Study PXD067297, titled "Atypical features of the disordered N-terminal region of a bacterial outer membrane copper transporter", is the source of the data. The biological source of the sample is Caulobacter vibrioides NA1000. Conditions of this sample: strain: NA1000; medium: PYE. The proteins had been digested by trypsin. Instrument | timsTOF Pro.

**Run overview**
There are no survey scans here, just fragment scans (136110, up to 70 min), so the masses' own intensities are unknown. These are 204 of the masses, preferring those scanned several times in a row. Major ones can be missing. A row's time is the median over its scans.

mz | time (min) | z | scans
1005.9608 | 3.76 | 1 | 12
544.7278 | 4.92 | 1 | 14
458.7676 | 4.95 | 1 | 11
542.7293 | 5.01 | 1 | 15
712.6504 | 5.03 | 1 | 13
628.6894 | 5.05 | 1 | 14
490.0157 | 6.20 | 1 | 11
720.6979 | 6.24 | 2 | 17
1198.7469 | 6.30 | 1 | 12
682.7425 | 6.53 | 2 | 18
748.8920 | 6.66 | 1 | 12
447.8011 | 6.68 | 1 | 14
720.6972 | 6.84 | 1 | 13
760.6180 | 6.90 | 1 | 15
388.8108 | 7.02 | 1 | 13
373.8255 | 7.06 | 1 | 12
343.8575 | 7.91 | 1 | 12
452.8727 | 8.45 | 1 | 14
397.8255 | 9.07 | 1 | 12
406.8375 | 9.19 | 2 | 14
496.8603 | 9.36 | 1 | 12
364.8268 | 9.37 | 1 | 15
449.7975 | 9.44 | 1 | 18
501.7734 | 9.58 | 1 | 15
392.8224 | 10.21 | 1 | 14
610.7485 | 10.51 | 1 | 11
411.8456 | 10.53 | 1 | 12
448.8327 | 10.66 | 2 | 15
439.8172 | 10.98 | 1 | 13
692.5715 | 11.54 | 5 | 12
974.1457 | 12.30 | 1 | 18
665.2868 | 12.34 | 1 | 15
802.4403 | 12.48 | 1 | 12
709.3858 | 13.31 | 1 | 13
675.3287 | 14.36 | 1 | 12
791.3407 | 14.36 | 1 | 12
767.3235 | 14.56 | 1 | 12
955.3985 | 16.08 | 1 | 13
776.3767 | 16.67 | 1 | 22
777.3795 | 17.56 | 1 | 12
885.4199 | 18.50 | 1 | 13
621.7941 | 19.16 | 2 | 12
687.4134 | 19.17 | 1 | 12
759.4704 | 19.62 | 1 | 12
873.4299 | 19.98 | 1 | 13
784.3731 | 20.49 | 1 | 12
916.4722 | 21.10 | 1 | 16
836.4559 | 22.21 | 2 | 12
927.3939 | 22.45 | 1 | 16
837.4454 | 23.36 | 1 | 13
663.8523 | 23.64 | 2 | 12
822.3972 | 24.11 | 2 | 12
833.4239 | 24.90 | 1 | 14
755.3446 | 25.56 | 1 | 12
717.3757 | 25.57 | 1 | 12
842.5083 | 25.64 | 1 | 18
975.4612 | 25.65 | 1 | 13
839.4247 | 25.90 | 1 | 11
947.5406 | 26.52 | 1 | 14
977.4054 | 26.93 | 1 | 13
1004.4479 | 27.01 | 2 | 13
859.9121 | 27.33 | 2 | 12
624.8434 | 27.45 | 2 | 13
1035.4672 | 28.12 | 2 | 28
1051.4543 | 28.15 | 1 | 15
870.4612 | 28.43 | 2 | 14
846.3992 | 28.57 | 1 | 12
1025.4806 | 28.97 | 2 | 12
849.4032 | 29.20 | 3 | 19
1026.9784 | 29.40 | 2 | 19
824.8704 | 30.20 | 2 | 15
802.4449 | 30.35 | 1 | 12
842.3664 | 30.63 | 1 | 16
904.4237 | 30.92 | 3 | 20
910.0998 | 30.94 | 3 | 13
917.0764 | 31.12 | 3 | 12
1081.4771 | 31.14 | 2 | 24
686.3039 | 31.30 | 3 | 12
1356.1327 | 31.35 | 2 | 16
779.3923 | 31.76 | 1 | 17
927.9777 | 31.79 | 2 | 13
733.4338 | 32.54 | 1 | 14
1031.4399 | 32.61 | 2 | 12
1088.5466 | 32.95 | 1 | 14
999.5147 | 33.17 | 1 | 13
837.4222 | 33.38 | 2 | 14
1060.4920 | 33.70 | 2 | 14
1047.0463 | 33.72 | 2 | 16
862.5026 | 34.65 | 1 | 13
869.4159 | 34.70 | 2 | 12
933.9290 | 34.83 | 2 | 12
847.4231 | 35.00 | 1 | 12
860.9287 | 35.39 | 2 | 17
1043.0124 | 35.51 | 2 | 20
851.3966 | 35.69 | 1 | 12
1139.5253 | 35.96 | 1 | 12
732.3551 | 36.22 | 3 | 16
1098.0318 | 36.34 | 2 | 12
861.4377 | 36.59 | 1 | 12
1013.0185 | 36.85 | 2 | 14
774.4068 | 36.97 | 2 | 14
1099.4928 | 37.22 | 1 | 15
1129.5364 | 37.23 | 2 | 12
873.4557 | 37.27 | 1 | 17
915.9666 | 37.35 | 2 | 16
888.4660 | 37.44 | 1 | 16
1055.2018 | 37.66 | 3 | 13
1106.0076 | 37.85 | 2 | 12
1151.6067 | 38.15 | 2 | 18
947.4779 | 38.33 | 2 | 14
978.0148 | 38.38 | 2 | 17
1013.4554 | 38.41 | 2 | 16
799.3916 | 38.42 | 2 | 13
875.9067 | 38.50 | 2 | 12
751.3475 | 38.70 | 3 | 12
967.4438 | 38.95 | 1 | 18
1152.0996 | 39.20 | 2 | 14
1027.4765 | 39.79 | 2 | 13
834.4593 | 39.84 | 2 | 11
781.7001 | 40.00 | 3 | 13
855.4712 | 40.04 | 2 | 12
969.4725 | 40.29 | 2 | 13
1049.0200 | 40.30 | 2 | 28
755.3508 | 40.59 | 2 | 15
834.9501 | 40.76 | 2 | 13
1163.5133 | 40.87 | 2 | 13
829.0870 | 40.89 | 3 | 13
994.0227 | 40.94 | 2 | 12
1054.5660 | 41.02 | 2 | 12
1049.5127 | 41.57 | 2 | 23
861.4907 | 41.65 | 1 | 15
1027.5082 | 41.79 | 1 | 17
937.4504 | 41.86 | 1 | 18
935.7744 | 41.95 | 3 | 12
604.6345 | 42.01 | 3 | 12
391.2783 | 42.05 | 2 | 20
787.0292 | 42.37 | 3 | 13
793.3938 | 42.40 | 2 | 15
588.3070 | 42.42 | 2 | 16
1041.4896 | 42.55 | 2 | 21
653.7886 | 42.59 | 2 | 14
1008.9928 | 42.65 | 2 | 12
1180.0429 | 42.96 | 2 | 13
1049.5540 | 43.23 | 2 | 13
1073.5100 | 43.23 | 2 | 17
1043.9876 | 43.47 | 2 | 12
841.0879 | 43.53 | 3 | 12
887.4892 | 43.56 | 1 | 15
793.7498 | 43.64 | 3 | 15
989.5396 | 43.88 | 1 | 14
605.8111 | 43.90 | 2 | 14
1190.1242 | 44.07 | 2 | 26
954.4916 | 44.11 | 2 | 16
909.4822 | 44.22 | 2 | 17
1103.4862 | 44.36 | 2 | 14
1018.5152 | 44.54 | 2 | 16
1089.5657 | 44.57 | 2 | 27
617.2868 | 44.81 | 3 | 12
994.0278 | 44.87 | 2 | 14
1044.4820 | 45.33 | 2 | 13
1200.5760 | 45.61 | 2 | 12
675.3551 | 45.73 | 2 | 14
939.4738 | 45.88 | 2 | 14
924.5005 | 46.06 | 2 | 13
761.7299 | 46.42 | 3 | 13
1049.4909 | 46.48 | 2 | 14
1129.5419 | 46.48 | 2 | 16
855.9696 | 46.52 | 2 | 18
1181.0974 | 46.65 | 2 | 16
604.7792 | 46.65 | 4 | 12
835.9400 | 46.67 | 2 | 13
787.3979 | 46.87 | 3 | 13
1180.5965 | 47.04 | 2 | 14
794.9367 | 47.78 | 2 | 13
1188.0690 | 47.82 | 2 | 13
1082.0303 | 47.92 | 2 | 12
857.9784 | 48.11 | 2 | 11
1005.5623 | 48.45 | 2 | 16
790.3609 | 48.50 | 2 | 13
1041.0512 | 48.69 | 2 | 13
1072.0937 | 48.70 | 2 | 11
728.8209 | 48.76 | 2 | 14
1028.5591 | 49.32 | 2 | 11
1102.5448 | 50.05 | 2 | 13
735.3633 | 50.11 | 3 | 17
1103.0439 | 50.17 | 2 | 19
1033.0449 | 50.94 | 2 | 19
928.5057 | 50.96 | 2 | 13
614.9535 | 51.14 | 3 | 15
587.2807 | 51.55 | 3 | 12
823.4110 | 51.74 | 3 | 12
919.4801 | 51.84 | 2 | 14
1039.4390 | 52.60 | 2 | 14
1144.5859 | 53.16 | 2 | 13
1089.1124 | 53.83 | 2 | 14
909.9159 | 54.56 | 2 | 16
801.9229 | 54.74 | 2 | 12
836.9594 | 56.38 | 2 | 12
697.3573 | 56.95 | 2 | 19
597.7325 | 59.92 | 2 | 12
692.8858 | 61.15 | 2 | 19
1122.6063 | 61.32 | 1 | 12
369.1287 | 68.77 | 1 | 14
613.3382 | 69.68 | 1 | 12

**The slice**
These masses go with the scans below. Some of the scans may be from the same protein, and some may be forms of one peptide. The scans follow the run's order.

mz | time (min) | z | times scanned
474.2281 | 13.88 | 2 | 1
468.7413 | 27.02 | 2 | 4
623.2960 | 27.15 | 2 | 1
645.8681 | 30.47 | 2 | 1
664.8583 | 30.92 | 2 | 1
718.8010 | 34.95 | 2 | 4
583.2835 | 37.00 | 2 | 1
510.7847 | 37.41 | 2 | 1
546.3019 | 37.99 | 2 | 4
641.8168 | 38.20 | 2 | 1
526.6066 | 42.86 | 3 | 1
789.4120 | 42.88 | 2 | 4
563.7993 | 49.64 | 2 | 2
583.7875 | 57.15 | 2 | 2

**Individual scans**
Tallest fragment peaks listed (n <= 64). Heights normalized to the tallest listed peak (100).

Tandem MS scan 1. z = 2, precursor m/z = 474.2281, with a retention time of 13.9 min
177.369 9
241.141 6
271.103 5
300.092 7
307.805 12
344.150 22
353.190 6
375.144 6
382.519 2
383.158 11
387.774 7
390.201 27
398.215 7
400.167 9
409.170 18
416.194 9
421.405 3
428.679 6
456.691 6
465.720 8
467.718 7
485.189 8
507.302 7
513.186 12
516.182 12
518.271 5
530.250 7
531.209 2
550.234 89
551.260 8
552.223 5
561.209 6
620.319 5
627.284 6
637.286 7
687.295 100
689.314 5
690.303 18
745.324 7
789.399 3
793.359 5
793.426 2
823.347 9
Rank 1: unidentified

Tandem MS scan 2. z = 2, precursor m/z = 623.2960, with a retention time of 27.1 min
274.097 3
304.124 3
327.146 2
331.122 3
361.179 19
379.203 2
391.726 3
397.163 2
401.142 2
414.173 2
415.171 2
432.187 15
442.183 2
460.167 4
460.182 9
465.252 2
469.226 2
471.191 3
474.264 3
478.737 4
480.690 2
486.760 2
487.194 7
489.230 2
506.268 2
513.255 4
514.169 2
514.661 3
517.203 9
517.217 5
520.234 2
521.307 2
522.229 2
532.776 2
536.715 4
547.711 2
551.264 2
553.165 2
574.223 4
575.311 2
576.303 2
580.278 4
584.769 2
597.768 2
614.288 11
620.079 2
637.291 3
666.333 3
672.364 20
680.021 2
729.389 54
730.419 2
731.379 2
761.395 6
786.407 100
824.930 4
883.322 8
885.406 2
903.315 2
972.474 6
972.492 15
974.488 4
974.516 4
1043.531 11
Rank 1: SDAWGGPTIGER
Confidence: high, 99%
Close rivals: none
From: Old yellow enzyme (OYE)-family NADH:flavin oxidoreductase (CCNA_02213, A0A0H3C8H7)
Peak identities:
- y3, 361.179
- a4, 432.187
- b4, 460.182
- y4, 474.264
- y10-H2O²⁺, 513.255
- b5, 517.203
- b6, 574.223
- y5, 575.311
- precursor-H2O²⁺, 614.288
- y6, 672.364
- y7, 729.389
- y8, 786.407
- b9, 885.406
- y9, 972.492
- y10, 1043.531

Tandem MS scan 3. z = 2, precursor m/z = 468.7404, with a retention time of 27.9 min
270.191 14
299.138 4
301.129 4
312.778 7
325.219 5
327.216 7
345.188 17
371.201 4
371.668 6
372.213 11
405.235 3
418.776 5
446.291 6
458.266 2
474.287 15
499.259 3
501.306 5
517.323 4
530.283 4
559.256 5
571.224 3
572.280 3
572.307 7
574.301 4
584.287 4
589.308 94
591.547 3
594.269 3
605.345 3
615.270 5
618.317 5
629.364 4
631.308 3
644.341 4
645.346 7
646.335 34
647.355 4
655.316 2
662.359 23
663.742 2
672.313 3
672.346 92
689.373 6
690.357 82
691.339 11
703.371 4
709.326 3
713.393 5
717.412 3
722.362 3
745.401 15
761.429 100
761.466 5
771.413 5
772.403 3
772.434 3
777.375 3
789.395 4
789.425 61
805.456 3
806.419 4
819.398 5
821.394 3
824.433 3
Rank 1: RLGFDTVE
Confidence: high, 98%
Close rivals: none
From: Old yellow enzyme (OYE)-family NADH:flavin oxidoreductase (CCNA_02213, A0A0H3C8H7)
Peak identities:
- b2, 270.191
- b3, 327.216
- b4, 474.287
- b5-NH3, 572.280
- b5, 589.308
- a6, 662.359
- b6-H2O, 672.346
- b6, 690.357
- a7, 761.429
- b7-H2O, 771.413
- b7-NH3, 772.403
- b7, 789.425

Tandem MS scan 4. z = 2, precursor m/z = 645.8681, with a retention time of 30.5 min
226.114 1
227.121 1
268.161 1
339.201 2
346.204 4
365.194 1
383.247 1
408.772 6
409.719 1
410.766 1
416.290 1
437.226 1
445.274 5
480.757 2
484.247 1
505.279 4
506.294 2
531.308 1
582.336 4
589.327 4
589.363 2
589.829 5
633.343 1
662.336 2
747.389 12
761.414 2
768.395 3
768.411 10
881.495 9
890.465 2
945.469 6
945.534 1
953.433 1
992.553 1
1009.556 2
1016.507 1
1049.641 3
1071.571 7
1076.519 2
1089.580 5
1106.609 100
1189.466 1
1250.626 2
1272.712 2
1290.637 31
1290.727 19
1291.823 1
Rank 1: IAPQLWHVGAAK
Confidence: high, 99%
Close rivals: none
From: Old yellow enzyme (OYE)-family NADH:flavin oxidoreductase (CCNA_02213, A0A0H3C8H7)
Peak identities:
- internal PQL, 339.201
- y4, 346.204
- internal HVGA, 365.194
- internal LWH, 437.226
- y5, 445.274
- y9²⁺, 505.279
- b5-NH3, 506.294
- y6, 582.336
- y11²⁺, 589.327
- y11²⁺+i, 589.829
- internal PQLWH, 662.336
- y7, 768.411
- y8, 881.495
- b8, 945.534
- y9, 1009.556
- y10-NH3, 1089.580
- y10, 1106.609
- precursor, 1290.727

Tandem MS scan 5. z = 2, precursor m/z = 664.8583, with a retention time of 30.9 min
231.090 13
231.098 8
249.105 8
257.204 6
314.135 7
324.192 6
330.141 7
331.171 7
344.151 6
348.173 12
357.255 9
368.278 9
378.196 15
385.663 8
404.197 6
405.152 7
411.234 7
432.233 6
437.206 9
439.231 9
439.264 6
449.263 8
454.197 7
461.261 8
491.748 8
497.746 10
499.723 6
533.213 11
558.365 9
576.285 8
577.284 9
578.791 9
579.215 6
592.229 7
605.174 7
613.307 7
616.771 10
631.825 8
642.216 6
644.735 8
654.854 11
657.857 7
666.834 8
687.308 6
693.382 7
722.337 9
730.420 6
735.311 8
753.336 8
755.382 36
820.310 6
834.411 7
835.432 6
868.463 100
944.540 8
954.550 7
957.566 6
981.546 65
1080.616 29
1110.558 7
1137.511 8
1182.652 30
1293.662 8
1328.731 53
Rank 1: RAENQVGLIVTE
Confidence: low, 60%
Close rivals: none
From: Old yellow enzyme (OYE)-family NADH:flavin oxidoreductase (CCNA_02213, A0A0H3C8H7), if the peptide is right
Peak identities:
- y2-H2O, 231.098
- y2, 249.105
- y3, 348.173
- b7²⁺, 378.196
- b4-NH3, 454.197
- y4, 461.261
- b7, 755.382
- b8, 868.463
- b9, 981.546
- b10, 1080.616

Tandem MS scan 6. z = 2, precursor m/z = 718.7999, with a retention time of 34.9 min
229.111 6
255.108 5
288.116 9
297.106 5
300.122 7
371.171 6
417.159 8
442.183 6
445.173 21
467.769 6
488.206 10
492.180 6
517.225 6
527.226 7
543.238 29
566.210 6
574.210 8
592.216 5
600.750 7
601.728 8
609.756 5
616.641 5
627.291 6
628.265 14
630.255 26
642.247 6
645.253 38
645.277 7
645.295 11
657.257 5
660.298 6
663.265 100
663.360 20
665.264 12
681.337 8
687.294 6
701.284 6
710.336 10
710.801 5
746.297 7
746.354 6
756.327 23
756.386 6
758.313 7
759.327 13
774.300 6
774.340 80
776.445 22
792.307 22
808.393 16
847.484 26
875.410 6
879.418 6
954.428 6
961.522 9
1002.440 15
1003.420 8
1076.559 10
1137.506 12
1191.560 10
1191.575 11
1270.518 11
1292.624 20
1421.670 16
Rank 1: AGGNPFTEPMTDAE
Confidence: fairly high, 90%
Close rivals: none
From: Old yellow enzyme (OYE)-family NADH:flavin oxidoreductase (CCNA_02213, A0A0H3C8H7)
Peak identities:
- internal TDA, 288.116
- y4-H2O, 417.159
- internal PMTD, 445.173
- b6-NH3, 527.226
- y5, 566.210
- b7-H2O, 627.291
- b7-NH3, 628.265
- y6-H2O, 645.253
- b7, 645.295
- y6, 663.265
- b8-H2O, 756.327
- y7-H2O, 774.300
- b8, 774.340
- y7, 792.307
- b10, 1002.440

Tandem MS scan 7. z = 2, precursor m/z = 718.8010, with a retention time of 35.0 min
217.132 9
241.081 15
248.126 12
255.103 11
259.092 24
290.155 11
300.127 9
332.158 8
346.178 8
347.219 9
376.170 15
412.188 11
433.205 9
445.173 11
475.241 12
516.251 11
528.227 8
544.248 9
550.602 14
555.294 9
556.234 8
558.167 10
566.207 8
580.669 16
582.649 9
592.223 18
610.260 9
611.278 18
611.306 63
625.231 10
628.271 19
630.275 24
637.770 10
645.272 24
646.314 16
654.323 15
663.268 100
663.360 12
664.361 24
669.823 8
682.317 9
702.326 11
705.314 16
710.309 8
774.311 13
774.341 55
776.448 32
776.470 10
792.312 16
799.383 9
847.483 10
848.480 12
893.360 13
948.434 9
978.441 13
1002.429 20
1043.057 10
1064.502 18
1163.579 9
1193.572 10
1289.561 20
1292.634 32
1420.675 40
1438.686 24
The same precursor as scan 6 and at about the same time. The peaks in common include that scan's b8, b10, y5, y6 and y7.
Rank 1: AGGNPFTEPMTDAE
Confidence: high, 99%
Close rivals: none
From: Old yellow enzyme (OYE)-family NADH:flavin oxidoreductase (CCNA_02213, A0A0H3C8H7)
Peak identities:
- b4, 300.127
- internal PFT, 346.178
- internal PMTD, 445.173
- b6, 544.248
- y5, 566.207
- b7-NH3, 628.271
- y6, 663.268
- y7-H2O, 774.311
- b8, 774.341
- y7, 792.312
- y8, 893.360
- b10, 1002.429
- b13, 1289.561

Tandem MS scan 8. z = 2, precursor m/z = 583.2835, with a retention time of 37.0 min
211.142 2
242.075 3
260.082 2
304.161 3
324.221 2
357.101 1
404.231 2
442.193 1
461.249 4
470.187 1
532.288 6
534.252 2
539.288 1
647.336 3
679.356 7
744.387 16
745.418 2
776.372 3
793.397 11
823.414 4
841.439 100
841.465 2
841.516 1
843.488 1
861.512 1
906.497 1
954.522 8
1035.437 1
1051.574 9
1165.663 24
Rank 1: GSDLNFAGWAK
Confidence: high, 99%
Close rivals: none
From: Old yellow enzyme (OYE)-family NADH:flavin oxidoreductase (CCNA_02213, A0A0H3C8H7)
Peak identities:
- b3-H2O, 242.075
- y3, 404.231
- y4, 461.249
- b5-NH3, 470.187
- y5, 532.288
- y6, 679.356
- y7-NH3, 776.372
- y7, 793.397
- y8, 906.497

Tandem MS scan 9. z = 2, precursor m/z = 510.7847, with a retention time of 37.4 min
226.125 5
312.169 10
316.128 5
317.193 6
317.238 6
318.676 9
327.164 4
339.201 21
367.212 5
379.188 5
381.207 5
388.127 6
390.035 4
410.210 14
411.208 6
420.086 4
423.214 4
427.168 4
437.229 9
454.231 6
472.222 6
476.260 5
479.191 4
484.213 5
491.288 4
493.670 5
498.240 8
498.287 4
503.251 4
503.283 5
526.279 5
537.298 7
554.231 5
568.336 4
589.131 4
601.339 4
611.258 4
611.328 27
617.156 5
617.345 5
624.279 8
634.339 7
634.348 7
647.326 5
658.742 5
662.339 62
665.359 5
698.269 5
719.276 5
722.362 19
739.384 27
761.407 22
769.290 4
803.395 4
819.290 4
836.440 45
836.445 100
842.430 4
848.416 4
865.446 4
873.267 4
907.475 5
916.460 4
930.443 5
Relative to scan 4, the neutral mass is about 270.17 Da lighter. Moved by the same mass: scan 4's y6 to 312.169 (y3 here), y7 to 498.240 (y4 here), y8 to 611.328 (y5 here), y9 to 739.384 (y6 here), y10 to 836.440 (y7 here).
Rank 1: IAPQLWHVG
Confidence: high, 99%
Close rivals: none
From: Old yellow enzyme (OYE)-family NADH:flavin oxidoreductase (CCNA_02213, A0A0H3C8H7)
Peak identities:
- y3, 312.169
- internal PQL, 339.201
- y7-NH3²⁺, 410.210
- internal WHV, 423.214
- internal LWH, 437.229
- y4, 498.240
- y5, 611.328
- internal PQLWH, 662.339
- y6-NH3, 722.362
- y6, 739.384
- internal PQLWHV, 761.407
- y7, 836.440
- y8, 907.475

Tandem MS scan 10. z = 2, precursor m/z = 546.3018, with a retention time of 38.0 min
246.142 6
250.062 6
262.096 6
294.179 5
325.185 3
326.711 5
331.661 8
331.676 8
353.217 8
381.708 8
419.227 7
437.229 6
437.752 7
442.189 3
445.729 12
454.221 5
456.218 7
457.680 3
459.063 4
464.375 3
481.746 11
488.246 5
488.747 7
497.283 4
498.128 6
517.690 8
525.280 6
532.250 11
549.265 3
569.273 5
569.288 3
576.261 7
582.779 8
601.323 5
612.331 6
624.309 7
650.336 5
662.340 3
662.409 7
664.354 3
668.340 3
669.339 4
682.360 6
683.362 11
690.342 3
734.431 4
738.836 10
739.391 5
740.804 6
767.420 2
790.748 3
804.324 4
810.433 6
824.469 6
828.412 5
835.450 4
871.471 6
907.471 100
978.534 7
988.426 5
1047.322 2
Relative to scan 9, the neutral mass is about 71.03 Da heavier. Moved by the same mass: that scan's y4 to 569.288 (y5 here), y5 to 682.360 (y6 here), y6 to 810.433 (y7 here), y7 to 907.471 (y8 here).
Rank 1: IAPQLWHVGA
Confidence: high, 99%
Close rivals: none
From: Old yellow enzyme (OYE)-family NADH:flavin oxidoreductase (CCNA_02213, A0A0H3C8H7)
Peak identities:
- y3, 246.142
- internal LWH, 437.229
- y8-NH3²⁺, 445.729
- internal PQLW, 525.280
- y5, 569.288
- internal PQLWH, 662.340
- y6, 682.360
- y7, 810.433
- y8, 907.471
- y9, 978.534

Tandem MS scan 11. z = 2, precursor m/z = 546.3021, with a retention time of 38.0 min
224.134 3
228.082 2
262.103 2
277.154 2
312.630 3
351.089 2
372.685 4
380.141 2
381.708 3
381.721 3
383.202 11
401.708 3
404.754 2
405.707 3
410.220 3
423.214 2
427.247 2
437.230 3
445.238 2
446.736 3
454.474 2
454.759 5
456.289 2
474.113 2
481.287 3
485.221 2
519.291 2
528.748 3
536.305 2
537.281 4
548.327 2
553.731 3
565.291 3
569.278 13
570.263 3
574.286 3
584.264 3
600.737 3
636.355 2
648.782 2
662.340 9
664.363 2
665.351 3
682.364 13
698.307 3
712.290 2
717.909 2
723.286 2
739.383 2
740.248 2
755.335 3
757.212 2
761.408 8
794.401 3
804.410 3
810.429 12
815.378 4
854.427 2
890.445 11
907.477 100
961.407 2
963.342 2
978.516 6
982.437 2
Same precursor as scan 10 and at about the same time. Recurring here: scan 10's y5, y6, y7, y8 and y9.
Rank 1: IAPQLWHVGA
Confidence: high, 99%
Close rivals: none
From: Old yellow enzyme (OYE)-family NADH:flavin oxidoreductase (CCNA_02213, A0A0H3C8H7)
Peak identities:
- y4, 383.202
- internal WHV, 423.214
- internal LWH, 437.230
- internal QLWH, 565.291
- y5, 569.278
- internal PQLWH, 662.340
- y6, 682.364
- internal PQLWHV, 761.408
- y7, 810.429
- y8-NH3, 890.445
- y8, 907.477
- y9, 978.516

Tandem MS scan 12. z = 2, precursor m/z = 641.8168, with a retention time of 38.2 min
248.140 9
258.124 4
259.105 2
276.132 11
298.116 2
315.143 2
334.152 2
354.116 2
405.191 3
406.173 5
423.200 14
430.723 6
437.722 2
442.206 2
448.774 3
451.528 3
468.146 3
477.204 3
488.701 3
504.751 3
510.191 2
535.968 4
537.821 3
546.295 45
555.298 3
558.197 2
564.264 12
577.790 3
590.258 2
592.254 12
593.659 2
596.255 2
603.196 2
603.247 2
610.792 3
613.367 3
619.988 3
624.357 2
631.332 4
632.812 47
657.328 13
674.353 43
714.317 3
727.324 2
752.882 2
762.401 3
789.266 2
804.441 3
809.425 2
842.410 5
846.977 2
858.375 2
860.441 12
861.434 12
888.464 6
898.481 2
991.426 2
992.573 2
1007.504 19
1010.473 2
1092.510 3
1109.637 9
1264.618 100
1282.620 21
Rank 1: QFFWQGTNVR
Confidence: high, 99%
Close rivals: none
From: Old yellow enzyme (OYE)-family NADH:flavin oxidoreductase (CCNA_02213, A0A0H3C8H7)
Peak identities:
- a2, 248.140
- b2-H2O, 258.124
- b2-NH3, 259.105
- b2, 276.132
- internal WQ, 315.143
- internal FW, 334.152
- b3-H2O, 405.191
- b3-NH3, 406.173
- b3, 423.200
- y7²⁺, 430.723
- y5, 546.295
- y9²⁺, 577.790
- b4-NH3, 592.254
- precursor-H2O²⁺, 632.812
- y6-NH3, 657.328
- y6, 674.353
- y7, 860.441
- b8-H2O, 991.426
- y8, 1007.504
- precursor, 1282.620

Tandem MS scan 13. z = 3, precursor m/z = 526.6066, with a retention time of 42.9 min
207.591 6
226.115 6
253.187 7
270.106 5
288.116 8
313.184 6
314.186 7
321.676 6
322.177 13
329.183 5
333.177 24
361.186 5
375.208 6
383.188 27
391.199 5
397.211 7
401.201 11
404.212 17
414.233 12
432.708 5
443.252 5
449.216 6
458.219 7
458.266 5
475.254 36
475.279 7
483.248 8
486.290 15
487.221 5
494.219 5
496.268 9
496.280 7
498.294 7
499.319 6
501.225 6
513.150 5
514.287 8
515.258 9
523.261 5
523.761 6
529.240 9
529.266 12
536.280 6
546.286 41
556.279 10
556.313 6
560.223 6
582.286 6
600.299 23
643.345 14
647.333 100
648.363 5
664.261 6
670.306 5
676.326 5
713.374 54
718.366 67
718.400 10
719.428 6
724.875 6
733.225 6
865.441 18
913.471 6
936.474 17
Rank 1: IADTIQAFATAAADAK
Confidence: high, 99%
Close rivals: none
From: Old yellow enzyme (OYE)-family NADH:flavin oxidoreductase (CCNA_02213, A0A0H3C8H7)
Peak identities:
- internal ADT-H2O, 270.106
- internal ADT, 288.116
- internal IQA, 313.184
- y3, 333.177
- b4-H2O, 383.188
- b4, 401.201
- y4, 404.212
- internal TIQA, 414.233
- y5-NH3, 458.219
- y5, 475.254
- a5, 486.290
- b5-H2O, 496.280
- b5, 514.287
- y11-H2O²⁺, 523.761
- y6-NH3, 529.266
- y6, 546.286
- y7, 647.333
- b7, 713.374
- y8, 718.366
- y9, 865.441
- b9-H2O, 913.471
- y10, 936.474

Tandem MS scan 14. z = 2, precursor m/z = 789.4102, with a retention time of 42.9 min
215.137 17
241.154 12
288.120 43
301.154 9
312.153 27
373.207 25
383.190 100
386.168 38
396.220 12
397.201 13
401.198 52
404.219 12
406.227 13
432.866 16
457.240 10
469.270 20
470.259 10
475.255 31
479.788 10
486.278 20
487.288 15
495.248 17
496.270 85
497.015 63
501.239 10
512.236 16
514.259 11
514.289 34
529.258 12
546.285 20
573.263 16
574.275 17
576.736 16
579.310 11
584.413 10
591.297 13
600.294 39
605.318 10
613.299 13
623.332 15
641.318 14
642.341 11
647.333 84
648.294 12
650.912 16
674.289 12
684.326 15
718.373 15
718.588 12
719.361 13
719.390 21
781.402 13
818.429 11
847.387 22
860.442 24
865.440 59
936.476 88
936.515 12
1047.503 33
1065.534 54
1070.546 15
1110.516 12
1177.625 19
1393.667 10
The same neutral mass as scan 13, at another charge and at about the same time. Shared peaks include that scan's b5, y4, y5, y6, y7, y8, y9 and y10.
Rank 1: IADTIQAFATAAADAK
Confidence: high, 99%
Close rivals: none
From: Old yellow enzyme (OYE)-family NADH:flavin oxidoreductase (CCNA_02213, A0A0H3C8H7)
Peak identities:
- internal TI, 215.137
- internal ADT, 288.120
- a4, 373.207
- b4-H2O, 383.190
- b4, 401.198
- y4, 404.219
- y5-H2O, 457.240
- y5, 475.255
- b5-H2O, 496.270
- b5, 514.289
- y6-NH3, 529.258
- y6, 546.285
- b6, 642.341
- y7, 647.333
- y8, 718.373
- b8, 860.442
- y9, 865.440
- y10, 936.476
- y11-NH3, 1047.503
- y12, 1177.625

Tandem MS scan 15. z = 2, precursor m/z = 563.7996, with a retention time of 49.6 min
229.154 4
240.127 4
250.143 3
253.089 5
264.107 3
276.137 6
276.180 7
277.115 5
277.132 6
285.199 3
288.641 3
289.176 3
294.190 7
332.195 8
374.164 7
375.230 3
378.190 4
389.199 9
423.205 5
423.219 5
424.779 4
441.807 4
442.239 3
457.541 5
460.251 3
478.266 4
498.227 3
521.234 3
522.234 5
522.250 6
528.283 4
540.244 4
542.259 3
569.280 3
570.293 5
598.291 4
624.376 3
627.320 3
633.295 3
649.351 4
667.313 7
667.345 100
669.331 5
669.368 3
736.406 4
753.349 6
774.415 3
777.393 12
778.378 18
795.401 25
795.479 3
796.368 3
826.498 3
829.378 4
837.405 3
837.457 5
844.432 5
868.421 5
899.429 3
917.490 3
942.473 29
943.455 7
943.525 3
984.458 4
Rank 1: ALFQPFEFK
Confidence: high, 99%
Close rivals: none
From: Old yellow enzyme (OYE)-family NADH:flavin oxidoreductase (CCNA_02213, A0A0H3C8H7)
Peak identities:
- y4-NH3²⁺, 277.132
- b3, 332.195
- y6-H2O²⁺, 389.199
- y3, 423.219
- b4-H2O, 442.239
- b4, 460.251
- y8²⁺, 528.283
- y4, 570.293
- y5, 667.345
- y6-H2O, 777.393
- y6-NH3, 778.378
- y6, 795.401
- y7, 942.473

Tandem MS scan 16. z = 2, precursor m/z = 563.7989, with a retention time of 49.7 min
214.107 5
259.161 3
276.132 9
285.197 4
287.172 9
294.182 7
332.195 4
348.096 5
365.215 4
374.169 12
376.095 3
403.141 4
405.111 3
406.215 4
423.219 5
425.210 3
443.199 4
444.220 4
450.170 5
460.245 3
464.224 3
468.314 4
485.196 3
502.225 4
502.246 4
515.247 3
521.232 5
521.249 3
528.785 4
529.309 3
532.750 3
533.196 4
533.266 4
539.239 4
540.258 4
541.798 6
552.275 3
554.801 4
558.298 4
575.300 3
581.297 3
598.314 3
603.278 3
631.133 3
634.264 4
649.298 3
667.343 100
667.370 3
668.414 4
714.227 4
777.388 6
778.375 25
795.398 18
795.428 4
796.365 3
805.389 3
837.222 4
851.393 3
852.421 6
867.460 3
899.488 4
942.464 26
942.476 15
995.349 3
The same precursor as scan 15 and at about the same time. The peaks in common include that scan's b3, y3, y5, y6 and y7.
Rank 1: ALFQPFEFK
Confidence: high, 99%
Close rivals: none
From: Old yellow enzyme (OYE)-family NADH:flavin oxidoreductase (CCNA_02213, A0A0H3C8H7)
Peak identities:
- internal FQ, 276.132
- y2, 294.182
- b3, 332.195
- internal PFE, 374.169
- y3, 423.219
- internal QPFE, 502.225
- y4-H2O, 552.275
- precursor-H2O²⁺, 554.801
- y5, 667.343
- y6-H2O, 777.388
- y6-NH3, 778.375
- y6, 795.398
- y7, 942.476

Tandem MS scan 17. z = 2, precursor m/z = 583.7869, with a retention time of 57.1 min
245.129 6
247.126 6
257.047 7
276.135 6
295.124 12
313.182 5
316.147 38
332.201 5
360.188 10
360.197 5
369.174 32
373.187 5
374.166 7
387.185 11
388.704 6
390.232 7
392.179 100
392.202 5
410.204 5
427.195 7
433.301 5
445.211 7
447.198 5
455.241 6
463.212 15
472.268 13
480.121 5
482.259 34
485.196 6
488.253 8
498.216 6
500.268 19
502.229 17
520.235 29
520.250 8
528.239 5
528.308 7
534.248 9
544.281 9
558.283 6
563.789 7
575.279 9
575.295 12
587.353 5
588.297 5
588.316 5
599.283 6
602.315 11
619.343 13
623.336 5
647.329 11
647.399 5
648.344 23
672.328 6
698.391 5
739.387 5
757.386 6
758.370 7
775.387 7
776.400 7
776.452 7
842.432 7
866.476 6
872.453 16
Rank 1: SLDALFQPFE
Confidence: high, 99%
Close rivals: none
From: Old yellow enzyme (OYE)-family NADH:flavin oxidoreductase (CCNA_02213, A0A0H3C8H7)
Peak identities:
- y2, 295.124
- b3, 316.147
- b4-H2O, 369.174
- internal FQP, 373.187
- y3-H2O, 374.166
- b4, 387.185
- y3, 392.179
- b5-H2O, 482.259
- b5, 500.268
- y4-H2O, 502.229
- y4, 520.235
- internal FQPF, 520.250
- precursor-NH3²⁺, 575.279
- a6, 619.343
- b6, 647.329
- b7-H2O, 757.386
- b7-NH3, 758.370
- b7, 775.387
- b8, 872.453

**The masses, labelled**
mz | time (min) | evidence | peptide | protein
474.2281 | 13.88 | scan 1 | unassigned | -
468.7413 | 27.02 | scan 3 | RLGFDTVE | Old yellow enzyme (OYE)-family NADH:flavin oxidoreductase (A0A0H3C8H7)
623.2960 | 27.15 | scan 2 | SDAWGGPTIGER | Old yellow enzyme (OYE)-family NADH:flavin oxidoreductase (A0A0H3C8H7)
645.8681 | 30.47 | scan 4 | IAPQLWHVGAAK | Old yellow enzyme (OYE)-family NADH:flavin oxidoreductase (A0A0H3C8H7)
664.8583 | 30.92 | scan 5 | RAENQVGLIVTE (uncertain) | Old yellow enzyme (OYE)-family NADH:flavin oxidoreductase (A0A0H3C8H7), if the peptide is right
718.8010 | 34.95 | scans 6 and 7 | AGGNPFTEPMTDAE | Old yellow enzyme (OYE)-family NADH:flavin oxidoreductase (A0A0H3C8H7)
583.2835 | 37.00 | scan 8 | GSDLNFAGWAK | Old yellow enzyme (OYE)-family NADH:flavin oxidoreductase (A0A0H3C8H7)
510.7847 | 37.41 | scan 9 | IAPQLWHVG | Old yellow enzyme (OYE)-family NADH:flavin oxidoreductase (A0A0H3C8H7)
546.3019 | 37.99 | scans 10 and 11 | IAPQLWHVGA | Old yellow enzyme (OYE)-family NADH:flavin oxidoreductase (A0A0H3C8H7)
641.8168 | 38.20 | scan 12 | QFFWQGTNVR | Old yellow enzyme (OYE)-family NADH:flavin oxidoreductase (A0A0H3C8H7)
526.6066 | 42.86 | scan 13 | IADTIQAFATAAADAK | Old yellow enzyme (OYE)-family NADH:flavin oxidoreductase (A0A0H3C8H7)
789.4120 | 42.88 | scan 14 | IADTIQAFATAAADAK | Old yellow enzyme (OYE)-family NADH:flavin oxidoreductase (A0A0H3C8H7)
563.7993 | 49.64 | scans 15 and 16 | ALFQPFEFK | Old yellow enzyme (OYE)-family NADH:flavin oxidoreductase (A0A0H3C8H7)
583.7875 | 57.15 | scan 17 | SLDALFQPFE | Old yellow enzyme (OYE)-family NADH:flavin oxidoreductase (A0A0H3C8H7)

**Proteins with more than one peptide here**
- Scans 2, 3, 4, 6, 7, 8, 9, 10, 11, 12, 13, 14, 15, 16 and 17: 11 peptides of Old yellow enzyme (OYE)-family NADH:flavin oxidoreductase (CCNA_02213, A0A0H3C8H7). These scans cover residues 2-13, 99-110, 127-164, 175-196 and 269-279 of its 363 residues. Scan 5 may belong here too.